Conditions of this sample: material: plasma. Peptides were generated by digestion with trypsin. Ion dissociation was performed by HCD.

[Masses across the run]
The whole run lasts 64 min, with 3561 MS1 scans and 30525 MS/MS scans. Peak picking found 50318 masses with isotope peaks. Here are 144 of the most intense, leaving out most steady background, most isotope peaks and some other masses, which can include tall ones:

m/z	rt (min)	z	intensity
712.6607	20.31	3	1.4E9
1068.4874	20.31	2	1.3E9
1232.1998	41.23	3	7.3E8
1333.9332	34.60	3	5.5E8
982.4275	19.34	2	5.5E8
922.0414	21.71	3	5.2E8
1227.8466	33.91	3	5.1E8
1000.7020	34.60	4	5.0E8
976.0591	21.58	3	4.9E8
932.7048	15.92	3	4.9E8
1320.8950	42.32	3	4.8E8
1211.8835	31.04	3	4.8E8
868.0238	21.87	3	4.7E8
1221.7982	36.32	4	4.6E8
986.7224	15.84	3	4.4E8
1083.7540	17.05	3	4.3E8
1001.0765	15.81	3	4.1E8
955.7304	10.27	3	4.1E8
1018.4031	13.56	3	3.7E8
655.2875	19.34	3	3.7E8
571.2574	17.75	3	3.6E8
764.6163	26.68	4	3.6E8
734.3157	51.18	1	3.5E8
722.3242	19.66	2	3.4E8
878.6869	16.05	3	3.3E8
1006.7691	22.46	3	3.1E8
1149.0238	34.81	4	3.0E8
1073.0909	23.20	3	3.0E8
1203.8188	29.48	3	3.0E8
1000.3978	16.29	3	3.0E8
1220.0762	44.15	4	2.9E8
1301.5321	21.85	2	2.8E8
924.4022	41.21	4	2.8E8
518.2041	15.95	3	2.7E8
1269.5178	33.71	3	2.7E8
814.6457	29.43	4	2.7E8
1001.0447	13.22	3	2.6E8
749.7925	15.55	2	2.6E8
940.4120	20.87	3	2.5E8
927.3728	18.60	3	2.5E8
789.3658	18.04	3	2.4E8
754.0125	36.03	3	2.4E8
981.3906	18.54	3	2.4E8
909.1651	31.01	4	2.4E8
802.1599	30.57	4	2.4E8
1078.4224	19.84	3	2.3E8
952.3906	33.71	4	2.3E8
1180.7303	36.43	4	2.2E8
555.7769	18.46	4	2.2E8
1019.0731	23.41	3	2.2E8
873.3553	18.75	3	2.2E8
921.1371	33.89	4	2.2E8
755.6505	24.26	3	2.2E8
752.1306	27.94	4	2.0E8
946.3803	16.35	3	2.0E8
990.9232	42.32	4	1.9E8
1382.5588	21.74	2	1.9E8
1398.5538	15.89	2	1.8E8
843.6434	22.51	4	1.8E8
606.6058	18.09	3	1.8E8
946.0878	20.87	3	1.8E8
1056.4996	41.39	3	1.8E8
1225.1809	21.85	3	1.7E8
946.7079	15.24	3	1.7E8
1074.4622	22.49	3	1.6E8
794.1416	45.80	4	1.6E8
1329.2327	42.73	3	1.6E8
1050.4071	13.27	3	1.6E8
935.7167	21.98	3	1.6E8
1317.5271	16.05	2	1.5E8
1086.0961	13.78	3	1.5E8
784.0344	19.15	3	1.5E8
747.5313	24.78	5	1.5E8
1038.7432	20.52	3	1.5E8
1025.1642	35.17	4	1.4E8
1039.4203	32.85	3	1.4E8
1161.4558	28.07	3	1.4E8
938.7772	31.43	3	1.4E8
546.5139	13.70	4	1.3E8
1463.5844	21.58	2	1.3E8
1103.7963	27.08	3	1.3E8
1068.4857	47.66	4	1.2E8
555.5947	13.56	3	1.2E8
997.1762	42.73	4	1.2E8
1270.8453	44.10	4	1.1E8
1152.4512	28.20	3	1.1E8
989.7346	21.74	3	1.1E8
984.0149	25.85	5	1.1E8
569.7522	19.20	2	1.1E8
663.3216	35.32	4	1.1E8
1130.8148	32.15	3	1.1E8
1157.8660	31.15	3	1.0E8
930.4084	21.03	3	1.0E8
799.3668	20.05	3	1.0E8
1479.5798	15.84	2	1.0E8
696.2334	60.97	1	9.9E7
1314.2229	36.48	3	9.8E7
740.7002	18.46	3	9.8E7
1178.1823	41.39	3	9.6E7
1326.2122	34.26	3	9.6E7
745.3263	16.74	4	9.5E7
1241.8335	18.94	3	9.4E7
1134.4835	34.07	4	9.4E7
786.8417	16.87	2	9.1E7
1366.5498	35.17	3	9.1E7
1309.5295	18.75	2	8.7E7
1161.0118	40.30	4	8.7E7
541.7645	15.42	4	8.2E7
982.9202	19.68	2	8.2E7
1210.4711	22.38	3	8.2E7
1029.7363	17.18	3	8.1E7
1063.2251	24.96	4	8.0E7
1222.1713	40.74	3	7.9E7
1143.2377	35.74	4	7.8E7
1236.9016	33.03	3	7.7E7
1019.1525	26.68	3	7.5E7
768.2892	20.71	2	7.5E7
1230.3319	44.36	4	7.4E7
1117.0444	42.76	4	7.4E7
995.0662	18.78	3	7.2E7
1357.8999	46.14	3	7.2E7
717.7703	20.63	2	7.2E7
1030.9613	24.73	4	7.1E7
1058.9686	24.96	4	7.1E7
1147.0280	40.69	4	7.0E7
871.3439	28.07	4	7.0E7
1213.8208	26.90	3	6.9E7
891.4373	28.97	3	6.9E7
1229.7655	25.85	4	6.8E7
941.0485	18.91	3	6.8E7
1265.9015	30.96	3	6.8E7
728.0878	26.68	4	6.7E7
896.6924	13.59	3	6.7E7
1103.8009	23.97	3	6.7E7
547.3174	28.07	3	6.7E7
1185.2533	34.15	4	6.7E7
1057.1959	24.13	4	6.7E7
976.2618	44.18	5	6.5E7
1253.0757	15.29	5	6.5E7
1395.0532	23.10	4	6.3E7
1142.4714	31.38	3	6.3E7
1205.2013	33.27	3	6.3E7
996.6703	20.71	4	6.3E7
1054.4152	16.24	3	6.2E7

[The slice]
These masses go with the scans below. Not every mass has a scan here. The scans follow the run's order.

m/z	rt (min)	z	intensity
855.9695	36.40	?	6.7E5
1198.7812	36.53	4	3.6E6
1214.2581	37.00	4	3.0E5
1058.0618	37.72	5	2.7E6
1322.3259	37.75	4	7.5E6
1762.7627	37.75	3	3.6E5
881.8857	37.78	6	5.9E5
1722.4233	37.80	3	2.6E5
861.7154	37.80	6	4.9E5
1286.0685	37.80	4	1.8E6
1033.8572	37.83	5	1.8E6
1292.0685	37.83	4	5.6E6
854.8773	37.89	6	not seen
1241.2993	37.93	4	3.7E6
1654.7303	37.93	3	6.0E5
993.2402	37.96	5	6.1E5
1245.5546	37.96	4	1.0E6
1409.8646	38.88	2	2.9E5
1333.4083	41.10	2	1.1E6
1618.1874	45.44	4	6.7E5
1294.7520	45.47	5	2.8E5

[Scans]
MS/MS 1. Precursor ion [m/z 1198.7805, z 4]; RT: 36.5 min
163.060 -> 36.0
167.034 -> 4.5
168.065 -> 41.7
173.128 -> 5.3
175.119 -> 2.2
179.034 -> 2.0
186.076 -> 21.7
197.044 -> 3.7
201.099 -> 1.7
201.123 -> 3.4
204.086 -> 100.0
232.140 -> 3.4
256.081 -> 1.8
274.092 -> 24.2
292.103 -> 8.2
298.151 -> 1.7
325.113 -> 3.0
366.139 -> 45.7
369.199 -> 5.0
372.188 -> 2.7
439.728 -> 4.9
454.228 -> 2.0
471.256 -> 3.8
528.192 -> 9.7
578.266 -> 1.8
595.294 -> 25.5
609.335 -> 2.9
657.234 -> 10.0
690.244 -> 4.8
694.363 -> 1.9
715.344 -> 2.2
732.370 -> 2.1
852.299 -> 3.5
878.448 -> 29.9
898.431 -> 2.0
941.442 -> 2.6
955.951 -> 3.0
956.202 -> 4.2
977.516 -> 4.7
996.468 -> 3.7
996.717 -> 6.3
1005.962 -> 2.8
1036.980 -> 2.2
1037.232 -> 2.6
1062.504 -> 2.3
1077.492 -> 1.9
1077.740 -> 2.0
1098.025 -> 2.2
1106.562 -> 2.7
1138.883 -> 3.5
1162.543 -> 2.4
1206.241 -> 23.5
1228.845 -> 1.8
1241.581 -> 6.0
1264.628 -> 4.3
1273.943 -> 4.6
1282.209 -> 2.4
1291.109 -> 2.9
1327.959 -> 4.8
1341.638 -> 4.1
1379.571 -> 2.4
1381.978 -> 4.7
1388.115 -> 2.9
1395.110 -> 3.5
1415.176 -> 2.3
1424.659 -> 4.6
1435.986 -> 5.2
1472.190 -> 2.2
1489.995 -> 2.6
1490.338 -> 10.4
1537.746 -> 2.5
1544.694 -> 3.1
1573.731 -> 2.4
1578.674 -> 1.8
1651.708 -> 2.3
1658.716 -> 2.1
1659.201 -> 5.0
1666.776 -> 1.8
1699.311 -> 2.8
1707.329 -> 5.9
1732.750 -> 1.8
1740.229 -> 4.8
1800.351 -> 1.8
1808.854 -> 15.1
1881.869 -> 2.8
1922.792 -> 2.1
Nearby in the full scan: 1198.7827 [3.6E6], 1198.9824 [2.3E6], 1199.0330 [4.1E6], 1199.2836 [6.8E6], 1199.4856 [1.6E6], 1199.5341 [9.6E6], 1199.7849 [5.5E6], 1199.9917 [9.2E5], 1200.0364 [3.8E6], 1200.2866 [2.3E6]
Labelled peaks: 204.086: HexNAc, 366.139: HexHexNAc, 168.065: HexNAc-2H2O, 878.448: y8+, 595.294: y5+, 1206.241: Y1+++, 186.076: HexNAc-H2O, 1808.854: Y1++, 528.192: Hex2HexNAc, 1241.581: y23++, 1707.329: Y0++, 173.128: a2+, 1435.986: Y5+++, 369.199: y3+, 439.728: y8++, 1327.959: Y3+++, 1381.978: Y4+++, 977.516: y9+, 1273.943: Y2+++, 1424.659: y13+, 1264.628: y12+, 1341.638: y25++, 471.256: b5+, 201.123: b2+, 232.140: y2+, 1291.109: y24++, 1005.962: y18++, 1881.869: y17+, 1106.562: y10+, 372.188: b4+, 941.442: y17++, 1537.746: y14+, 1162.543: y21++, 1062.504: y19++, 1415.176: y26++, 1098.025: y20++, 1472.190: y27++, 175.119: y1+, 715.344: b7-NH3+, 732.370: b7+, 454.228: b5-NH3+, 694.363: y6+, 1666.776: y15+, 578.266: y5-NH3+, 298.151: y5++
ID: SLGNVNFTVSAEALESQELC(cam)GTEVPSVPEHGR plus an N-glycan near 1378 Da; its composition is open [good]

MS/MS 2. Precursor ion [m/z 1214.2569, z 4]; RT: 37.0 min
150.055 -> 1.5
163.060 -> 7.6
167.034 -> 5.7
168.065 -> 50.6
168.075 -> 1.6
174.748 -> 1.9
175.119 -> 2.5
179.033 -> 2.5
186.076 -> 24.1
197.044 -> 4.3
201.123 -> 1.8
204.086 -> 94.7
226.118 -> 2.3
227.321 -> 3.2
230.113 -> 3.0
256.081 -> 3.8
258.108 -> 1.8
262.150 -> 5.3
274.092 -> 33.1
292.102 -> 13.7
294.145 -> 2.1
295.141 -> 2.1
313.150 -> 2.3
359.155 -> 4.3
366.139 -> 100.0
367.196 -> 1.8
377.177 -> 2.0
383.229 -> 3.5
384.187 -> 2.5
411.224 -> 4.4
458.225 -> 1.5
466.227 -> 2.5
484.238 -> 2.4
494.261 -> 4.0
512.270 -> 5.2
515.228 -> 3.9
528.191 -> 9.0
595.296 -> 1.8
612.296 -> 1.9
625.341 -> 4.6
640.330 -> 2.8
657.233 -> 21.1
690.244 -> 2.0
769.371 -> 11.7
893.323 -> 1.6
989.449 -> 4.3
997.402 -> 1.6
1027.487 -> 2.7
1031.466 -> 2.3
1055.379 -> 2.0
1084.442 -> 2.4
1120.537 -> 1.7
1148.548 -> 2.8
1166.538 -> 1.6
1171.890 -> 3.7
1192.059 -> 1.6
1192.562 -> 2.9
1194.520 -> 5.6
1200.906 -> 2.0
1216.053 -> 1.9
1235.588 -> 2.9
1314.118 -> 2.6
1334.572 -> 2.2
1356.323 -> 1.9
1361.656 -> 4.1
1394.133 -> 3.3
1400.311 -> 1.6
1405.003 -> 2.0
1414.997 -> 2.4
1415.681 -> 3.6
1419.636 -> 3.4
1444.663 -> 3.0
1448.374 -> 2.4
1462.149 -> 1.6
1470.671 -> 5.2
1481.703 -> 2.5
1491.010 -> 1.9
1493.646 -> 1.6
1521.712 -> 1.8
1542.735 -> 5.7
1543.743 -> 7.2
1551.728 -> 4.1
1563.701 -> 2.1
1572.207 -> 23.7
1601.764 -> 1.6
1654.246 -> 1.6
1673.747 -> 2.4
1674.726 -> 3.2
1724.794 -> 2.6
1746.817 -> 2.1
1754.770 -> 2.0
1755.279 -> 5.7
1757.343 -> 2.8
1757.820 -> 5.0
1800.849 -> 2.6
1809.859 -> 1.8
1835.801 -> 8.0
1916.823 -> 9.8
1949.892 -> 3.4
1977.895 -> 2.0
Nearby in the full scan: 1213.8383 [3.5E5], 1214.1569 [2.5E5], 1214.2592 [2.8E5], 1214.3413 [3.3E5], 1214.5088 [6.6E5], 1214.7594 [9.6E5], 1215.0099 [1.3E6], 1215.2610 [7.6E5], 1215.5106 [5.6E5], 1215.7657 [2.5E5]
Labelled peaks: 366.139: HexHexNAc, 204.086: HexNAc, 168.065: HexNAc-2H2O, 274.092: NeuAc-H2O, 186.076: HexNAc-H2O, 1572.207: Y1++, 657.233: HexHexNAcNeuAc, 292.102: NeuAc, 1916.823: Y5++, 528.191: Hex2HexNAc, 1835.801: Y4++, 1755.279: Y3++ iso1, 1194.520: b11+, 262.150: y2+, 1470.671: Y0++, 515.228: b5+, 1419.636: b13+, 384.187: int(PSQA), 175.119: y1+, 1673.747: Y2++, 1084.442: y9+, 226.118: int(PQ), 1031.466: b10+, 313.150: int(PSQ), 1746.817: y15+, 295.141: int(PSQ-H2O), 377.177: y3+, 1754.770: Y3++, 1521.712: y13+, 997.402: y8+
ID: MPSQAPTGNFYPQPLLN(HexNAc4Hex5NeuAc1)SSMC(cam)LEDSR [good]

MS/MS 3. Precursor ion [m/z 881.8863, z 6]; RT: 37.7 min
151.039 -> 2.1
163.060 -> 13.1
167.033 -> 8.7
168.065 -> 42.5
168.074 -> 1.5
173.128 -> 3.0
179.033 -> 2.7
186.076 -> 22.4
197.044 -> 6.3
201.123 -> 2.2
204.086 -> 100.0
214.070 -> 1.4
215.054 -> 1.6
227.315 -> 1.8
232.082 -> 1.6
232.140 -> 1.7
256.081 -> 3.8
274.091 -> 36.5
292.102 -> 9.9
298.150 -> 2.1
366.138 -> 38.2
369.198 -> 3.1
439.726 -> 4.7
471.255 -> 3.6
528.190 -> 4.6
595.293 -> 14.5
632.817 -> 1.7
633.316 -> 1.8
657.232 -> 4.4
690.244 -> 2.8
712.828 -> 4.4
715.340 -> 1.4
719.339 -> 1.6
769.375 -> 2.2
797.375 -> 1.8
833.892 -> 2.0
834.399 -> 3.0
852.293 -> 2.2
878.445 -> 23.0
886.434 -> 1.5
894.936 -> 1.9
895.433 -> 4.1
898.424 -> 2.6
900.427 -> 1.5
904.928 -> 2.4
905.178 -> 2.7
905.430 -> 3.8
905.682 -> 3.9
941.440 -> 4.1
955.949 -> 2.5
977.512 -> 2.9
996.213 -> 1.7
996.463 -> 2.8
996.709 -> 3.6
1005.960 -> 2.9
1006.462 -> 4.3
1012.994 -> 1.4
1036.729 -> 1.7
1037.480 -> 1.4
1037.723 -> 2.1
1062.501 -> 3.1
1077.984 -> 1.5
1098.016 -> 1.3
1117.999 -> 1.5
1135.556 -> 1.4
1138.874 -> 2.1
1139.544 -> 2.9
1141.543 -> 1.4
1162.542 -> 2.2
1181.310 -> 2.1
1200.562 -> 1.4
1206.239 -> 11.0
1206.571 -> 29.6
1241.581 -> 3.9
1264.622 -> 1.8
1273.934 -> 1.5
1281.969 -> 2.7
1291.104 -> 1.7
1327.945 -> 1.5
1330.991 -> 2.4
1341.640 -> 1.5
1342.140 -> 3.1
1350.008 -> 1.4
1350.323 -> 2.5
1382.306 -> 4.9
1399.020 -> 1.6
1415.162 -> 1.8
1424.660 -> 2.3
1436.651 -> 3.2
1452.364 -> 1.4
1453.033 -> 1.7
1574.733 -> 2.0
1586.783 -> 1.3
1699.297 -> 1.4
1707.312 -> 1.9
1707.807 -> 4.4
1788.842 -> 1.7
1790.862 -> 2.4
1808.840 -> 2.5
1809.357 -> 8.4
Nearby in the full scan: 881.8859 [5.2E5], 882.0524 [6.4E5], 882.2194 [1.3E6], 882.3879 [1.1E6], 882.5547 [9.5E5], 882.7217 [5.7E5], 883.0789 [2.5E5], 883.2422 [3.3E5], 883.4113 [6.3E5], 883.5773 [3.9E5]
Labelled peaks: 204.086: HexNAc, 168.065: HexNAc-2H2O, 366.138: HexHexNAc, 274.091: NeuAc-H2O, 1206.571: Y1+++ iso1, 878.445: y8+, 186.076: HexNAc-H2O, 595.293: y5+, 1206.239: Y1+++, 292.102: NeuAc, 1809.357: Y1++ iso1, 439.726: y8++, 528.190: Hex2HexNAc, 657.232: HexHexNAcNeuAc, 1707.807: Y0++ iso1, 712.828: y13++, 1006.462: y18++ iso1, 941.440: y17++, 1241.581: y23++, 905.682: Y1++++ iso3, 905.430: Y1++++ iso2, 996.709: Y3++++ iso2, 471.255: b5+, 1342.140: y25++ iso1, 1062.501: y19++, 369.198: y3+, 173.128: a2+, 834.399: y15++ iso1, 1005.960: y18++, 977.512: y9+, 996.463: Y3++++ iso1, 905.178: Y1++++ iso1, 1808.840: Y1++, 904.928: Y1++++, 1424.660: y13+, 201.123: b2+, 769.375: y14++, 1162.542: y21++, 298.150: y5++, 833.892: y15++, 1707.312: Y0++, 1415.162: y26++, 1264.622: y12+, 633.316: y12++ iso1, 632.817: y12++, 1291.104: y24++, 1036.729: Y4++++, 232.140: y2+, 996.213: Y3++++, 1341.640: y25++, 1273.934: Y2+++, 1327.945: Y3+++, 715.340: b7-NH3+, 1098.016: y20++
ID: SLGNVNFTVSAEALESQELC(cam)GTEVPSVPEHGR plus an N-glycan near 1873 Da; its composition is open [good]

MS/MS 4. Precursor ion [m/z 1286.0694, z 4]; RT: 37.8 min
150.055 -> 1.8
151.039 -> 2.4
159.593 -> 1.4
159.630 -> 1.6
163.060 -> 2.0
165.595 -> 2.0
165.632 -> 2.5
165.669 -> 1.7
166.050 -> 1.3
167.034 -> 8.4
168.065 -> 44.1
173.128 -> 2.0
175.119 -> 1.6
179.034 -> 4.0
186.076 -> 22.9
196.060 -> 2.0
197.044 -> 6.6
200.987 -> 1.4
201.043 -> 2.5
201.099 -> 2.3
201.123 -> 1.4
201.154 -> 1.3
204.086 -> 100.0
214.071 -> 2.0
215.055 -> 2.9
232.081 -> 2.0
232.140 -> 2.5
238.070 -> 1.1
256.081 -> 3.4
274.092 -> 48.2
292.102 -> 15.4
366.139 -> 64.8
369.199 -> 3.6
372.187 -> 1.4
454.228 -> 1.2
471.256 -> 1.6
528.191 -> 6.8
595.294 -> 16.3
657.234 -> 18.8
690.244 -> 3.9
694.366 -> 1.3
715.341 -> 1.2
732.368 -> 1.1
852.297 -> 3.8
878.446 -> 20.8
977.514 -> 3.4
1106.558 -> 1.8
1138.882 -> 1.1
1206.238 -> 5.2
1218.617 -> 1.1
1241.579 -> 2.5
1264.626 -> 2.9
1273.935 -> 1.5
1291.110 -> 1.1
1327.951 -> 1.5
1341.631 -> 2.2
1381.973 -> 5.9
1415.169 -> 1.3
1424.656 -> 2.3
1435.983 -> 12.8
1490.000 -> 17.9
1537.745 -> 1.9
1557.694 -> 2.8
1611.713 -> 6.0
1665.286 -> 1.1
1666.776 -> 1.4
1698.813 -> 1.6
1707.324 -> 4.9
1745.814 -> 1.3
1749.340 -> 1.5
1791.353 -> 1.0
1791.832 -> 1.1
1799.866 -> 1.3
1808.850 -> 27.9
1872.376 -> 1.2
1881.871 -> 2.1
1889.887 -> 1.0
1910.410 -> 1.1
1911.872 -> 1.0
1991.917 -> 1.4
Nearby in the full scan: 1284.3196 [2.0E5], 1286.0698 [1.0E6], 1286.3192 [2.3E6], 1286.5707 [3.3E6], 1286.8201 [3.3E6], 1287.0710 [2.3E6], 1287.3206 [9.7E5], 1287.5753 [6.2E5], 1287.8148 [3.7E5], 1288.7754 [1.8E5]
Labelled peaks: 204.086: HexNAc, 366.139: HexHexNAc, 168.065: HexNAc-2H2O, 1808.850: Y1++, 186.076: HexNAc-H2O, 878.446: y8+, 595.294: y5+, 1435.983: Y5+++, 528.191: Hex2HexNAc, 1381.973: Y4+++, 1206.238: Y1+++, 1707.324: Y0++, 369.199: y3+, 977.514: y9+, 1264.626: y12+, 1241.579: y23++, 232.140: y2+, 1424.656: y13+, 1341.631: y25++, 1881.871: y17+, 173.128: a2+, 1537.745: y14+, 1106.558: y10+, 471.256: b5+, 175.119: y1+, 1327.951: Y3+++, 1273.935: Y2+++, 1666.776: y15+, 201.123: b2+, 372.187: b4+, 1415.169: y26++, 694.366: y6+, 454.228: b5-NH3+, 715.341: b7-NH3+, 1291.110: y24++, 1910.410: Y2++, 732.368: b7+
ID: SLGNVNFTVSAEALESQELC(cam)GTEVPSVPEHGR plus an N-glycan near 1728 Da; its composition is open [good]

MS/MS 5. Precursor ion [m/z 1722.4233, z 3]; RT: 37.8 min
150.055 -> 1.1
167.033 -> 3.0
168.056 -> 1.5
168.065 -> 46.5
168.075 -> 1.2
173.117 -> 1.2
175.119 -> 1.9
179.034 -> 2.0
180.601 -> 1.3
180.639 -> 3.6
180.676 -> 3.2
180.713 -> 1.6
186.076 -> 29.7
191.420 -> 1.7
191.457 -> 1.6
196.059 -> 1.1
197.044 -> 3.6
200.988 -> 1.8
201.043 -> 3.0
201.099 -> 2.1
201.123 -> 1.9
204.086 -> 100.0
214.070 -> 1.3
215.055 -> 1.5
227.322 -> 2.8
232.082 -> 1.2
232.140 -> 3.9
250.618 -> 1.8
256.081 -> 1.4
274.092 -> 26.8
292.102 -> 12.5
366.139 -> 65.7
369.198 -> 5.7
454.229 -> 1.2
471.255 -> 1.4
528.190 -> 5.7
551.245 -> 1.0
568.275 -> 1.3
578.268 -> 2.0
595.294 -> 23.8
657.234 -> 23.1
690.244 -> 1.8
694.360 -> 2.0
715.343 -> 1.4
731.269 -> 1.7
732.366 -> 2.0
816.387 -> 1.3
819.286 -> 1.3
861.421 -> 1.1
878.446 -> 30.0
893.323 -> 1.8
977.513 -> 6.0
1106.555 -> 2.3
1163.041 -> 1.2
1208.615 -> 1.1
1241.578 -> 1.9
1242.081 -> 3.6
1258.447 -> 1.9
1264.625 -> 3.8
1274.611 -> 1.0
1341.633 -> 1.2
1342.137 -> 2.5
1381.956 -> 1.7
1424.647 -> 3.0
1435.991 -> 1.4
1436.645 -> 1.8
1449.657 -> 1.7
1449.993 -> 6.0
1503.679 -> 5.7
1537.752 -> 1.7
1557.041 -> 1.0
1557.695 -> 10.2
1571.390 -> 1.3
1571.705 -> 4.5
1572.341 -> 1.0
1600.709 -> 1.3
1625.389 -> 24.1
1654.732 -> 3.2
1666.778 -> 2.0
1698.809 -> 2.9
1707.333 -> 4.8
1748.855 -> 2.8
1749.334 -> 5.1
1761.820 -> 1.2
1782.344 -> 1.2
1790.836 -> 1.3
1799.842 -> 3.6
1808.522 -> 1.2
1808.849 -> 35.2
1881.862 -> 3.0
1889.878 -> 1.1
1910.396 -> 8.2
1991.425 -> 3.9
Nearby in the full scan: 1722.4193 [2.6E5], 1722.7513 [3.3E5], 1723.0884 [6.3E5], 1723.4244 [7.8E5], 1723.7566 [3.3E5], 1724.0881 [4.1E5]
Labelled peaks: 204.086: HexNAc, 366.139: HexHexNAc, 168.065: HexNAc-2H2O, 1808.849: Y1++, 878.446: y8+, 186.076: HexNAc-H2O, 274.092: NeuAc-H2O, 595.294: y5+, 657.234: HexHexNAcNeuAc, 292.102: NeuAc, 1910.396: Y2++, 977.513: y9+, 528.190: Hex2HexNAc, 369.198: y3+, 232.140: y2+, 1991.425: Y3++, 1264.625: y12+, 1242.081: y23++ iso1, 1424.647: y13+, 1881.862: y17+, 1342.137: y25++ iso1, 1106.555: y10+, 578.268: y5-NH3+, 732.366: b7+, 694.360: y6+, 1666.778: y15+, 175.119: y1+, 201.123: b2+, 1241.578: y23++, 1381.956: Y4+++, 1537.752: y14+, 1435.991: Y5+++, 715.343: b7-NH3+, 471.255: b5+, 816.387: b8-NH3+, 568.275: b6-NH3+, 454.229: b5-NH3+, 1341.633: y25++, 861.421: y8-NH3+
ID: SLGNVNFTVSAEALESQELC(cam)GTEVPSVPEHGR with an N-glycan of about 1752 Da, composition not settled [good]

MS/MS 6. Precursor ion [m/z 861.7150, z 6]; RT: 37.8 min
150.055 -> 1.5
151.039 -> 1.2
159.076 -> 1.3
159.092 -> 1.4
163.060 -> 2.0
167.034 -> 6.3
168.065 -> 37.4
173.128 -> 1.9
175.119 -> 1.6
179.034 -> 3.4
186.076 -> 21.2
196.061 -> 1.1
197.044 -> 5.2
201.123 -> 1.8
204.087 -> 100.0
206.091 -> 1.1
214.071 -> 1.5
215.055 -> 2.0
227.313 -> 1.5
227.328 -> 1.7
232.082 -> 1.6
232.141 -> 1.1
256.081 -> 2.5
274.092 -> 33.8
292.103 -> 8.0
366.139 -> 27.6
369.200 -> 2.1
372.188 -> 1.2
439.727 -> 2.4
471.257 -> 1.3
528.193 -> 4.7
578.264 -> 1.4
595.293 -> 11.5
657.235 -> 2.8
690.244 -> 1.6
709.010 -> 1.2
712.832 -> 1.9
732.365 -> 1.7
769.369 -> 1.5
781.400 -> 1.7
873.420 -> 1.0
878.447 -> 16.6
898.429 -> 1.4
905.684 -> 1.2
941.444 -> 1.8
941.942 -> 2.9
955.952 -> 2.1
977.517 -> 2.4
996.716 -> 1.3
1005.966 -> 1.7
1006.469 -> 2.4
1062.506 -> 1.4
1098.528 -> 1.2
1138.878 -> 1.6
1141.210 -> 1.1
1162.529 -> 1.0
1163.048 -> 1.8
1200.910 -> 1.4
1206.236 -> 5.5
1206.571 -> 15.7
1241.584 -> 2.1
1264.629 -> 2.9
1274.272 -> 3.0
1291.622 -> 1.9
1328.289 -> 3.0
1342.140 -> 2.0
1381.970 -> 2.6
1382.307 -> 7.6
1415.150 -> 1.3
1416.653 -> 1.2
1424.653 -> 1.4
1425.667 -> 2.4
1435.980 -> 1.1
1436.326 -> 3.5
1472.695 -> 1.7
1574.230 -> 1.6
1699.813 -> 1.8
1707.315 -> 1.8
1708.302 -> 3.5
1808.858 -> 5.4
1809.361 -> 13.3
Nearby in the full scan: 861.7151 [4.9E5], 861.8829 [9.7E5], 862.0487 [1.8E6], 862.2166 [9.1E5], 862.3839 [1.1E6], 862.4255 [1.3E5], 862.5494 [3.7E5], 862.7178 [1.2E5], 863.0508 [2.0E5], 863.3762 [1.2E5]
Labelled peaks: 204.087: HexNAc, 168.065: HexNAc-2H2O, 274.092: NeuAc-H2O, 366.139: HexHexNAc, 186.076: HexNAc-H2O, 878.447: y8+, 1206.571: Y1+++ iso1, 1809.361: Y1++ iso1, 595.293: y5+, 292.103: NeuAc, 1382.307: Y4+++ iso1, 1206.236: Y1+++, 1808.858: Y1++, 528.193: Hex2HexNAc, 1436.326: Y5+++ iso1, 1264.629: y12+, 941.942: y17++ iso1, 657.235: HexHexNAcNeuAc, 1381.970: Y4+++, 1006.469: y18++ iso1, 439.727: y8++, 977.517: y9+, 1241.584: y23++, 369.200: y3+, 712.832: y13++, 173.128: a2+, 941.444: y17++, 201.123: b2+, 1707.315: Y0++, 1005.966: y18++, 732.365: b7+, 781.400: y7+, 175.119: y1+, 769.369: y14++, 1062.506: y19++, 578.264: y5-NH3+, 1424.653: y13+, 159.076: int(SA), 471.257: b5+, 372.188: b4+, 1435.980: Y5+++, 232.141: y2+, 1162.529: y21++
ID: SLGNVNFTVSAEALESQELC(cam)GTEVPSVPEHGR, glycosylated (about 1752 Da of glycan, composition uncertain) [good]

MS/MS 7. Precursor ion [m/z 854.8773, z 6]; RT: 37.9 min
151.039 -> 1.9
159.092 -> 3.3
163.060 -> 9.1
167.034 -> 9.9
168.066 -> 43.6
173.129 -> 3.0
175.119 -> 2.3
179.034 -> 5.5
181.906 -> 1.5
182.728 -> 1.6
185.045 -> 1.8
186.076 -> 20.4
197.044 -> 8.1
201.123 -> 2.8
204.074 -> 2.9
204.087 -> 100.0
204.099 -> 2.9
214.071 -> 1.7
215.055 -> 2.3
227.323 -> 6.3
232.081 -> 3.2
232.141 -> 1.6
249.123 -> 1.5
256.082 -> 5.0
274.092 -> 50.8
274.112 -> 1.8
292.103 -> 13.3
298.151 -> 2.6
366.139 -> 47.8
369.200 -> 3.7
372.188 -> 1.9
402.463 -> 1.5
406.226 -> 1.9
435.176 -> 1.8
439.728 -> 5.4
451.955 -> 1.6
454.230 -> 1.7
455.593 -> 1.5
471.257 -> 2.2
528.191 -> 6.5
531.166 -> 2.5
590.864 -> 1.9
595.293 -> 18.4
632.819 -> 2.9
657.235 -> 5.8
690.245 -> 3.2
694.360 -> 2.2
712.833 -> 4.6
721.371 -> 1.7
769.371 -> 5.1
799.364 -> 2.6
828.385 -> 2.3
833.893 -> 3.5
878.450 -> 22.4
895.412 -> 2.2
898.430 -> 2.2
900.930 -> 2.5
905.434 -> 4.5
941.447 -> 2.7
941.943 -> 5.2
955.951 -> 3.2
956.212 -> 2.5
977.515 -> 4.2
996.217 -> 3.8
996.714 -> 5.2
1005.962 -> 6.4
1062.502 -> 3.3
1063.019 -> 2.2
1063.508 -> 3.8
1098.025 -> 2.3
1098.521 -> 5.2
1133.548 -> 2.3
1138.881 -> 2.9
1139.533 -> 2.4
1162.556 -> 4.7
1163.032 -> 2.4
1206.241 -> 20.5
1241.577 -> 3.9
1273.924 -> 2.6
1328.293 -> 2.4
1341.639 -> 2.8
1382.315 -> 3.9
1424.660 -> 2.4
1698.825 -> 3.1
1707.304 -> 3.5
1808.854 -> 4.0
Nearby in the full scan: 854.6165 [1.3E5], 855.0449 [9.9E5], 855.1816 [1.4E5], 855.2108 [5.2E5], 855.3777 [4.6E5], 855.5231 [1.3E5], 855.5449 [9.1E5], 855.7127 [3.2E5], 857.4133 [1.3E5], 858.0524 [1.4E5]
Labelled peaks: 204.087: HexNAc, 274.092: NeuAc-H2O, 366.139: HexHexNAc, 168.066: HexNAc-2H2O, 878.450: y8+, 1206.241: Y1+++, 186.076: HexNAc-H2O, 595.293: y5+, 292.103: NeuAc, 528.191: Hex2HexNAc, 1005.962: y18++, 657.235: HexHexNAcNeuAc, 439.728: y8++, 941.943: y17++ iso1, 1098.521: y20++ iso1, 769.371: y14++, 1162.556: y21++, 712.833: y13++, 977.515: y9+, 1808.854: Y1++, 1241.577: y23++, 996.217: Y3++++, 369.200: y3+, 1707.304: Y0++, 833.893: y15++, 1062.502: y19++, 173.129: a2+, 632.819: y12++, 201.123: b2+, 1341.639: y25++, 941.447: y17++, 298.151: y5++, 1273.924: Y2+++, 1424.660: y13+, 1098.025: y20++, 175.119: y1+, 694.360: y6+, 471.257: b5+, 372.188: b4+, 454.230: b5-NH3+, 232.141: y2+, 249.123: int(FT)
ID: SLGNVNFTVSAEALESQELC(cam)GTEVPSVPEHGR carrying about 1711 Da of N-glycan of unsettled composition [good]

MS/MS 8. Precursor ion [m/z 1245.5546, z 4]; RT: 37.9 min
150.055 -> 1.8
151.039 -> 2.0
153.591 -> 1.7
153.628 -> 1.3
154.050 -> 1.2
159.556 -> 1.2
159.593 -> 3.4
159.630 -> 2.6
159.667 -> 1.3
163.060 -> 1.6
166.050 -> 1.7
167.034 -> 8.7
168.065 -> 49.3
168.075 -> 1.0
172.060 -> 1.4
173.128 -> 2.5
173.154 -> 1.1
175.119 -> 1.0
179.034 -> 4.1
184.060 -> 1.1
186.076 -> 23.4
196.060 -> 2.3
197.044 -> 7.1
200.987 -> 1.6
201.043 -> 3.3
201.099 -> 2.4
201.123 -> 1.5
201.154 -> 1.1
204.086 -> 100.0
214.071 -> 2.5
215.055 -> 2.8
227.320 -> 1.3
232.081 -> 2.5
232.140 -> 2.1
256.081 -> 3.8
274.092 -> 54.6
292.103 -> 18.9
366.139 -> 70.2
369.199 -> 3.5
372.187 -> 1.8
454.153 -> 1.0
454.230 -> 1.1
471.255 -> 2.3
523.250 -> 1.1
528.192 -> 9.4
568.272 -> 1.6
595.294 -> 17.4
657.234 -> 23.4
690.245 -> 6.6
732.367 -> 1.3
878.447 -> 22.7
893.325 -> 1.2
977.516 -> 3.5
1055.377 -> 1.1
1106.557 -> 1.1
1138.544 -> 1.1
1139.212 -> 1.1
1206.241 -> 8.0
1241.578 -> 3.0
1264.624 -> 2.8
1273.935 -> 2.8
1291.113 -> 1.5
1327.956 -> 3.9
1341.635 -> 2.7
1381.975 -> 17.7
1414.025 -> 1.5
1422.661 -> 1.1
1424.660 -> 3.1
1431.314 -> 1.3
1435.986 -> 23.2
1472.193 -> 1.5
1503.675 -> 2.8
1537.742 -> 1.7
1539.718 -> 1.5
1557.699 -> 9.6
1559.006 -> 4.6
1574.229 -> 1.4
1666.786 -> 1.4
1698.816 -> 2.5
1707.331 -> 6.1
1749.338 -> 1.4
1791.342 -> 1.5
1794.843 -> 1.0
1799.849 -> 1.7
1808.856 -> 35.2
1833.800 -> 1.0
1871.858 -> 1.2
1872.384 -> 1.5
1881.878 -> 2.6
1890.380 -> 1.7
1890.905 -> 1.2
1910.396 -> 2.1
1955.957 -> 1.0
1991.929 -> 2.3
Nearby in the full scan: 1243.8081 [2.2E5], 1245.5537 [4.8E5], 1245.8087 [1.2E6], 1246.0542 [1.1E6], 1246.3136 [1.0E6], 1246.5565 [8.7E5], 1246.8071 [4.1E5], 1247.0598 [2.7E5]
Labelled peaks: 204.086: HexNAc, 366.139: HexHexNAc, 168.065: HexNAc-2H2O, 1808.856: Y1++, 186.076: HexNAc-H2O, 1435.986: Y5+++, 878.447: y8+, 1381.975: Y4+++, 595.294: y5+, 528.192: Hex2HexNAc, 1206.241: Y1+++, 1707.331: Y0++, 1327.956: Y3+++, 369.199: y3+, 977.516: y9+, 1424.660: y13+, 1241.578: y23++, 1273.935: Y2+++, 1264.624: y12+, 1341.635: y25++, 1881.878: y17+, 173.128: a2+, 471.255: b5+, 1910.396: Y2++, 232.140: y2+, 372.187: b4+, 1537.742: y14+, 568.272: b6-NH3+, 1291.113: y24++, 1472.193: y27++, 201.123: b2+, 1666.786: y15+, 732.367: b7+, 1138.544: Y0+++, 1106.557: y10+, 454.230: b5-NH3+, 175.119: y1+, 1794.843: y16+
ID: SLGNVNFTVSAEALESQELC(cam)GTEVPSVPEHGR, glycosylated (about 1566 Da of glycan, composition uncertain) [good]

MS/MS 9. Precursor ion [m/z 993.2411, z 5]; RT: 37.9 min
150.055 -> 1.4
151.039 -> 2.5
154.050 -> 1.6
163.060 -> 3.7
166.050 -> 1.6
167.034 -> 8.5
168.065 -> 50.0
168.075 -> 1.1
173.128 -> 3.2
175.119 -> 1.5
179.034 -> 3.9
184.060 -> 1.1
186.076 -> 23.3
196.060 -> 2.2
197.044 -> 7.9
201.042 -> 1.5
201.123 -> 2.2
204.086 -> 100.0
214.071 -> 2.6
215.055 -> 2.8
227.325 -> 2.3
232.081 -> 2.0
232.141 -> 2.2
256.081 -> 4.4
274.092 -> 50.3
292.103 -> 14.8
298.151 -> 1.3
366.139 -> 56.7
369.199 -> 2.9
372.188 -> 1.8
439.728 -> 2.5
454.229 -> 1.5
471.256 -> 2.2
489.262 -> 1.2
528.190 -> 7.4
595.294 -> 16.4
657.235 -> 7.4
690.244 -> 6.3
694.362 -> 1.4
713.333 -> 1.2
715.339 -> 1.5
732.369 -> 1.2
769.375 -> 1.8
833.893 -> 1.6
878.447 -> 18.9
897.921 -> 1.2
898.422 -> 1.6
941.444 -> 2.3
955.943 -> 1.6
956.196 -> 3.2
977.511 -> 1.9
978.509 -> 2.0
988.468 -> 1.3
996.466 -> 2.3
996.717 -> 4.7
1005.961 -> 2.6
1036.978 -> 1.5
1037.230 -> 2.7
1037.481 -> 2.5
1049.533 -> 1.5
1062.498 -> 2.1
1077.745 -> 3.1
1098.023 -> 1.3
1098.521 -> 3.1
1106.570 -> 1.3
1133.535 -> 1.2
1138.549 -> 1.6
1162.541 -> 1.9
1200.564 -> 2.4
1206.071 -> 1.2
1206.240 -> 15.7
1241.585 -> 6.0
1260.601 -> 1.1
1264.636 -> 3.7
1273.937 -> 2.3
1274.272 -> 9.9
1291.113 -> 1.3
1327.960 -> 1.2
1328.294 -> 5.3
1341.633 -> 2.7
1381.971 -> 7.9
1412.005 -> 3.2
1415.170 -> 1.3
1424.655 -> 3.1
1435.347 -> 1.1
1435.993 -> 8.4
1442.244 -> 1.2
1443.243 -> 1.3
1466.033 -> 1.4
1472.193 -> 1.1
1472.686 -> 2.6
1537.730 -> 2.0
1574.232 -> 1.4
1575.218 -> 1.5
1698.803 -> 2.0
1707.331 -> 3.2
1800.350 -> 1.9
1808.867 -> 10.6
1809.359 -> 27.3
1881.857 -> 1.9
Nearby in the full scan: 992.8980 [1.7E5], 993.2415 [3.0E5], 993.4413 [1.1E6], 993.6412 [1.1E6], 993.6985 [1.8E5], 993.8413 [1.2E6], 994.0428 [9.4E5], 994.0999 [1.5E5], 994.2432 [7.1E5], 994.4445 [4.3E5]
Labelled peaks: 204.086: HexNAc, 366.139: HexHexNAc, 274.092: NeuAc-H2O, 168.065: HexNAc-2H2O, 1809.359: Y1++ iso1, 186.076: HexNAc-H2O, 878.447: y8+, 595.294: y5+, 1206.240: Y1+++, 292.103: NeuAc, 1808.867: Y1++, 1274.272: Y2+++ iso1, 1435.993: Y5+++, 1381.971: Y4+++, 657.235: HexHexNAcNeuAc, 528.190: Hex2HexNAc, 1241.585: y23++, 1328.294: Y3+++ iso1, 1264.636: y12+, 173.128: a2+, 1707.331: Y0++, 1424.655: y13+, 1098.521: y20++ iso1, 369.199: y3+, 1341.633: y25++, 1005.961: y18++, 1472.686: y27++ iso1, 439.728: y8++, 941.444: y17++, 1273.937: Y2+++, 201.123: b2+, 471.256: b5+, 232.141: y2+, 1062.498: y19++, 978.509: y9+ iso1, 1537.730: y14+, 1162.541: y21++, 1881.857: y17+, 977.511: y9+, 769.375: y14++, 372.188: b4+, 833.893: y15++, 898.422: y16++ iso1, 1138.549: Y0+++, 175.119: y1+, 454.229: b5-NH3+, 715.339: b7-NH3+, 694.362: y6+, 1415.170: y26++, 298.151: y5++, 1291.113: y24++, 1098.023: y20++, 1327.960: Y3+++, 732.369: b7+, 897.921: y16++, 489.262: y9++, 1472.193: y27++
ID: SLGNVNFTVSAEALESQELC(cam)GTEVPSVPEHGR carrying about 1549 Da of N-glycan of unsettled composition [good]

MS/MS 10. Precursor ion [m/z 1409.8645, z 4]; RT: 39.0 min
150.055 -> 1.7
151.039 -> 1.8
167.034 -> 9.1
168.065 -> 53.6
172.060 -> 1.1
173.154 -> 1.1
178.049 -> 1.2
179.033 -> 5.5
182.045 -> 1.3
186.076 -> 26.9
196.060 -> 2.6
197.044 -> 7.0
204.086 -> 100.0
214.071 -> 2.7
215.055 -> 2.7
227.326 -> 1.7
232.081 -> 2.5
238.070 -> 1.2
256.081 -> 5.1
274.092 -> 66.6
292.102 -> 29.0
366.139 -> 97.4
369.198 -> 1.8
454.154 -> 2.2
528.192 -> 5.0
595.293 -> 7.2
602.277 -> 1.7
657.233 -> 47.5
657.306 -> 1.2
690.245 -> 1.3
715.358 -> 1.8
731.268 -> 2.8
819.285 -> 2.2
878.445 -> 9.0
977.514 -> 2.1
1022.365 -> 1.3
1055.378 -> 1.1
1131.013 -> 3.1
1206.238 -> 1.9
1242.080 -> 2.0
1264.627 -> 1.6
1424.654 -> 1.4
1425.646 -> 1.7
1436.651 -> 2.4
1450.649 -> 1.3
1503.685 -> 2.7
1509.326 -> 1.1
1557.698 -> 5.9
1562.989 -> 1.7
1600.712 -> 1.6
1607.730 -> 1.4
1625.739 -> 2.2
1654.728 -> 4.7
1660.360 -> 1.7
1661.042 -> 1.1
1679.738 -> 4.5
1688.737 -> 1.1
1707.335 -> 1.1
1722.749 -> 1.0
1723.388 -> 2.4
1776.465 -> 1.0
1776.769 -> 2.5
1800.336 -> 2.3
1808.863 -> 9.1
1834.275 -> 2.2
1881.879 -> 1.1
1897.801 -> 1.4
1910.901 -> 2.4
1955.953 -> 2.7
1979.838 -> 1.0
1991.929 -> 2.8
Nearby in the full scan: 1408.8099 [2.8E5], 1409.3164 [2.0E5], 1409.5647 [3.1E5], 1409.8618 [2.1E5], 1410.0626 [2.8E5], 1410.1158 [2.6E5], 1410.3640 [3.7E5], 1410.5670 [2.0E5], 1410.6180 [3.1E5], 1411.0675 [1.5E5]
Labelled peaks: none
ID: no confident match

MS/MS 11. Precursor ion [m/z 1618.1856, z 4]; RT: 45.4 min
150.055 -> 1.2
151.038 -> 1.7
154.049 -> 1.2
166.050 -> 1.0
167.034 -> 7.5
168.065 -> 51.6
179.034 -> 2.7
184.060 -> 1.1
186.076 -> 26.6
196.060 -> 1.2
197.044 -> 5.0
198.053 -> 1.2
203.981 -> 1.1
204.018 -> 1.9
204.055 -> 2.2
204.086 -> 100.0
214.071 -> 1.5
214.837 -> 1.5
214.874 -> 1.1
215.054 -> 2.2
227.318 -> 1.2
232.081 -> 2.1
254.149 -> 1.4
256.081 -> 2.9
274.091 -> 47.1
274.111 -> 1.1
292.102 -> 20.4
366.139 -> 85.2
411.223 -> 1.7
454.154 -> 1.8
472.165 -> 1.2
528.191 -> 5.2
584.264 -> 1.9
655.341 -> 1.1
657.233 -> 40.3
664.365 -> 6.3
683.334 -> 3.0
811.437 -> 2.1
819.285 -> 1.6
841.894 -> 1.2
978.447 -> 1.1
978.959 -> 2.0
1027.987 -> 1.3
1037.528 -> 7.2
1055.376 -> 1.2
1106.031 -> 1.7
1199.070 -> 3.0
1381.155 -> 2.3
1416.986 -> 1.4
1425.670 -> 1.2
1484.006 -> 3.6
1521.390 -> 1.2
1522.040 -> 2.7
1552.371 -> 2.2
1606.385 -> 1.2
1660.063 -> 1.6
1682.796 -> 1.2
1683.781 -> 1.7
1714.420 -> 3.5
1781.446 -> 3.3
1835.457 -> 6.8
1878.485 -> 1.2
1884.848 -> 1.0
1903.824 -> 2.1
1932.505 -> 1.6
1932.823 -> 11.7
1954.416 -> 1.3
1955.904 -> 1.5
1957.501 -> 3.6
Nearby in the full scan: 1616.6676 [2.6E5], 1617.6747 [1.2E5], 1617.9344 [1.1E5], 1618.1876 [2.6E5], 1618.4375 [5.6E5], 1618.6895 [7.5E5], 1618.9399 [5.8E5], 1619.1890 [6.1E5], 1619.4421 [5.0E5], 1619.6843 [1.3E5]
Labelled peaks: none
ID: not identified

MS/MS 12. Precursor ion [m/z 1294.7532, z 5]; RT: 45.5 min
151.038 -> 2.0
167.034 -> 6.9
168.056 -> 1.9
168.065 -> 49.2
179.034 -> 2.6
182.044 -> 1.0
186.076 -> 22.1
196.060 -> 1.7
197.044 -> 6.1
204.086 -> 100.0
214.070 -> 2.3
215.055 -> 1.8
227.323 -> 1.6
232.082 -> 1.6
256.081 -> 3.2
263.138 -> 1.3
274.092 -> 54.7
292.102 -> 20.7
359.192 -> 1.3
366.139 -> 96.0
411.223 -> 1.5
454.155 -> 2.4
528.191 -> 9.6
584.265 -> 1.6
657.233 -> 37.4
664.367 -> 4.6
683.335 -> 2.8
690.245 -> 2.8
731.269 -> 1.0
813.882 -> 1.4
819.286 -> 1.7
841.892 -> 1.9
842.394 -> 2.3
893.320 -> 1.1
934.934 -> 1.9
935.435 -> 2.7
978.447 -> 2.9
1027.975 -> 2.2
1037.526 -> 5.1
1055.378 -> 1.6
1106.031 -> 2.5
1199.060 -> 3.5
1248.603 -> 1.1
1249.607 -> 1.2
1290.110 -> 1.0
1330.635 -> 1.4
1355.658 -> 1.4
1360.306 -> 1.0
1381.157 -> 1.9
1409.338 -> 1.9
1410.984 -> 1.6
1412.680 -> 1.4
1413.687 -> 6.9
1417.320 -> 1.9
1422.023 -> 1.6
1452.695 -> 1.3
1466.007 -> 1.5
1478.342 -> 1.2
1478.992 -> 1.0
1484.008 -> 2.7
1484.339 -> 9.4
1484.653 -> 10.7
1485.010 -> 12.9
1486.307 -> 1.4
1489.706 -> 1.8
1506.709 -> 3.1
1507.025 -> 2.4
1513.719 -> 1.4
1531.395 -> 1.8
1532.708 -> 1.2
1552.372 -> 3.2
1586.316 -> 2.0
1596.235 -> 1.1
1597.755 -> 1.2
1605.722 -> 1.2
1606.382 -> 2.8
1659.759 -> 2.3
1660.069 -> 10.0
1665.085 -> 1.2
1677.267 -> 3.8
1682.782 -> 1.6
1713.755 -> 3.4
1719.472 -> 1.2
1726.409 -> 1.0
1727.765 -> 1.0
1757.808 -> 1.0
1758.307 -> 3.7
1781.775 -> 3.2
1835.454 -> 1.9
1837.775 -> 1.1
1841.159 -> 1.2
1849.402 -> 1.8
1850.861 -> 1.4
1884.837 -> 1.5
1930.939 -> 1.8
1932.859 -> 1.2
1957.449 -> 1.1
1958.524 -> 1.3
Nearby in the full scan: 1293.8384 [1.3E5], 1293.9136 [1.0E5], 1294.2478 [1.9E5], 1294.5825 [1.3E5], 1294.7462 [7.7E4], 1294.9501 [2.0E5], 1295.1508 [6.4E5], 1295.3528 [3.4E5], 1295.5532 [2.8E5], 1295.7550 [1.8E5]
Labelled peaks: 204.086: HexNAc, 366.139: HexHexNAc, 274.092: NeuAc-H2O, 168.065: HexNAc-2H2O, 657.233: HexHexNAcNeuAc, 186.076: HexNAc-H2O, 292.102: NeuAc, 528.191: Hex2HexNAc, 1484.339: Y1+++ iso1, 1037.526: y9+, 664.367: y6+, 1199.060: y21++, 1713.755: Y5+++, 978.447: y17++, 683.335: b8+, 1484.008: Y1+++, 935.435: y16++ iso1, 1106.031: y20++, 842.394: y15++ iso1, 1027.975: y18++, 841.892: y15++, 934.934: y16++, 1682.782: y15+, 584.265: b7+, 411.223: y3+, 1850.861: y16-H2O+, 263.138: int(YV), 1605.722: b30++, 1532.708: Y1+Fuc+++, 1248.603: y22++
ID: GDSGGPLVC(cam)MDANN(HexNAc4Hex6Fuc1NeuAc1)VTYVWGVVSWGENC(cam)GKPEFPGVYTK isolated at M+1 [good]

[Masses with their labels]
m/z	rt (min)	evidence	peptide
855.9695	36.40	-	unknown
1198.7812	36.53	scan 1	SLGNVNFTVSAEALESQELC(cam)GTEVPSVPEHGR with an N-glycan of about 1378 Da, composition not settled
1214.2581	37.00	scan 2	MPSQAPTGNFYPQPLLN(HexNAc4Hex5NeuAc1)SSMC(cam)LEDSR
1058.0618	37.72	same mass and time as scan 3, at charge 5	SLGNVNFTVSAEALESQELC(cam)GTEVPSVPEHGR, glycosylated (about 1873 Da of glycan, composition uncertain)
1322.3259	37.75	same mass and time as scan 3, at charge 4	SLGNVNFTVSAEALESQELC(cam)GTEVPSVPEHGR carrying about 1873 Da of N-glycan of unsettled composition
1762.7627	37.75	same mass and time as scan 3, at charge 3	SLGNVNFTVSAEALESQELC(cam)GTEVPSVPEHGR plus an N-glycan near 1873 Da; its composition is open
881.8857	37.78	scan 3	SLGNVNFTVSAEALESQELC(cam)GTEVPSVPEHGR carrying about 1873 Da of N-glycan of unsettled composition
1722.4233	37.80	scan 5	SLGNVNFTVSAEALESQELC(cam)GTEVPSVPEHGR plus an N-glycan near 1752 Da; its composition is open
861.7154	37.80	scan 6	SLGNVNFTVSAEALESQELC(cam)GTEVPSVPEHGR with an N-glycan of about 1752 Da, composition not settled
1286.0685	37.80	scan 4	SLGNVNFTVSAEALESQELC(cam)GTEVPSVPEHGR with an N-glycan of about 1728 Da, composition not settled
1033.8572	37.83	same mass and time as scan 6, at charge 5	SLGNVNFTVSAEALESQELC(cam)GTEVPSVPEHGR carrying about 1752 Da of N-glycan of unsettled composition
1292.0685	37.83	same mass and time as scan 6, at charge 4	SLGNVNFTVSAEALESQELC(cam)GTEVPSVPEHGR, glycosylated (about 1752 Da of glycan, composition uncertain)
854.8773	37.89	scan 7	SLGNVNFTVSAEALESQELC(cam)GTEVPSVPEHGR, glycosylated (about 1711 Da of glycan, composition uncertain)
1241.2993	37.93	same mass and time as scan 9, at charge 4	SLGNVNFTVSAEALESQELC(cam)GTEVPSVPEHGR plus an N-glycan near 1549 Da; its composition is open
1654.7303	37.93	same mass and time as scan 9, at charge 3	SLGNVNFTVSAEALESQELC(cam)GTEVPSVPEHGR, glycosylated (about 1549 Da of glycan, composition uncertain)
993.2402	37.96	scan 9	SLGNVNFTVSAEALESQELC(cam)GTEVPSVPEHGR, glycosylated (about 1549 Da of glycan, composition uncertain)
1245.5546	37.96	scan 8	SLGNVNFTVSAEALESQELC(cam)GTEVPSVPEHGR with an N-glycan of about 1566 Da, composition not settled
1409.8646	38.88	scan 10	unknown
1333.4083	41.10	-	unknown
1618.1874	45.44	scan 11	unknown
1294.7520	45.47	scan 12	GDSGGPLVC(cam)MDANN(HexNAc4Hex6Fuc1NeuAc1)VTYVWGVVSWGENC(cam)GKPEFPGVYTK isolated at M+1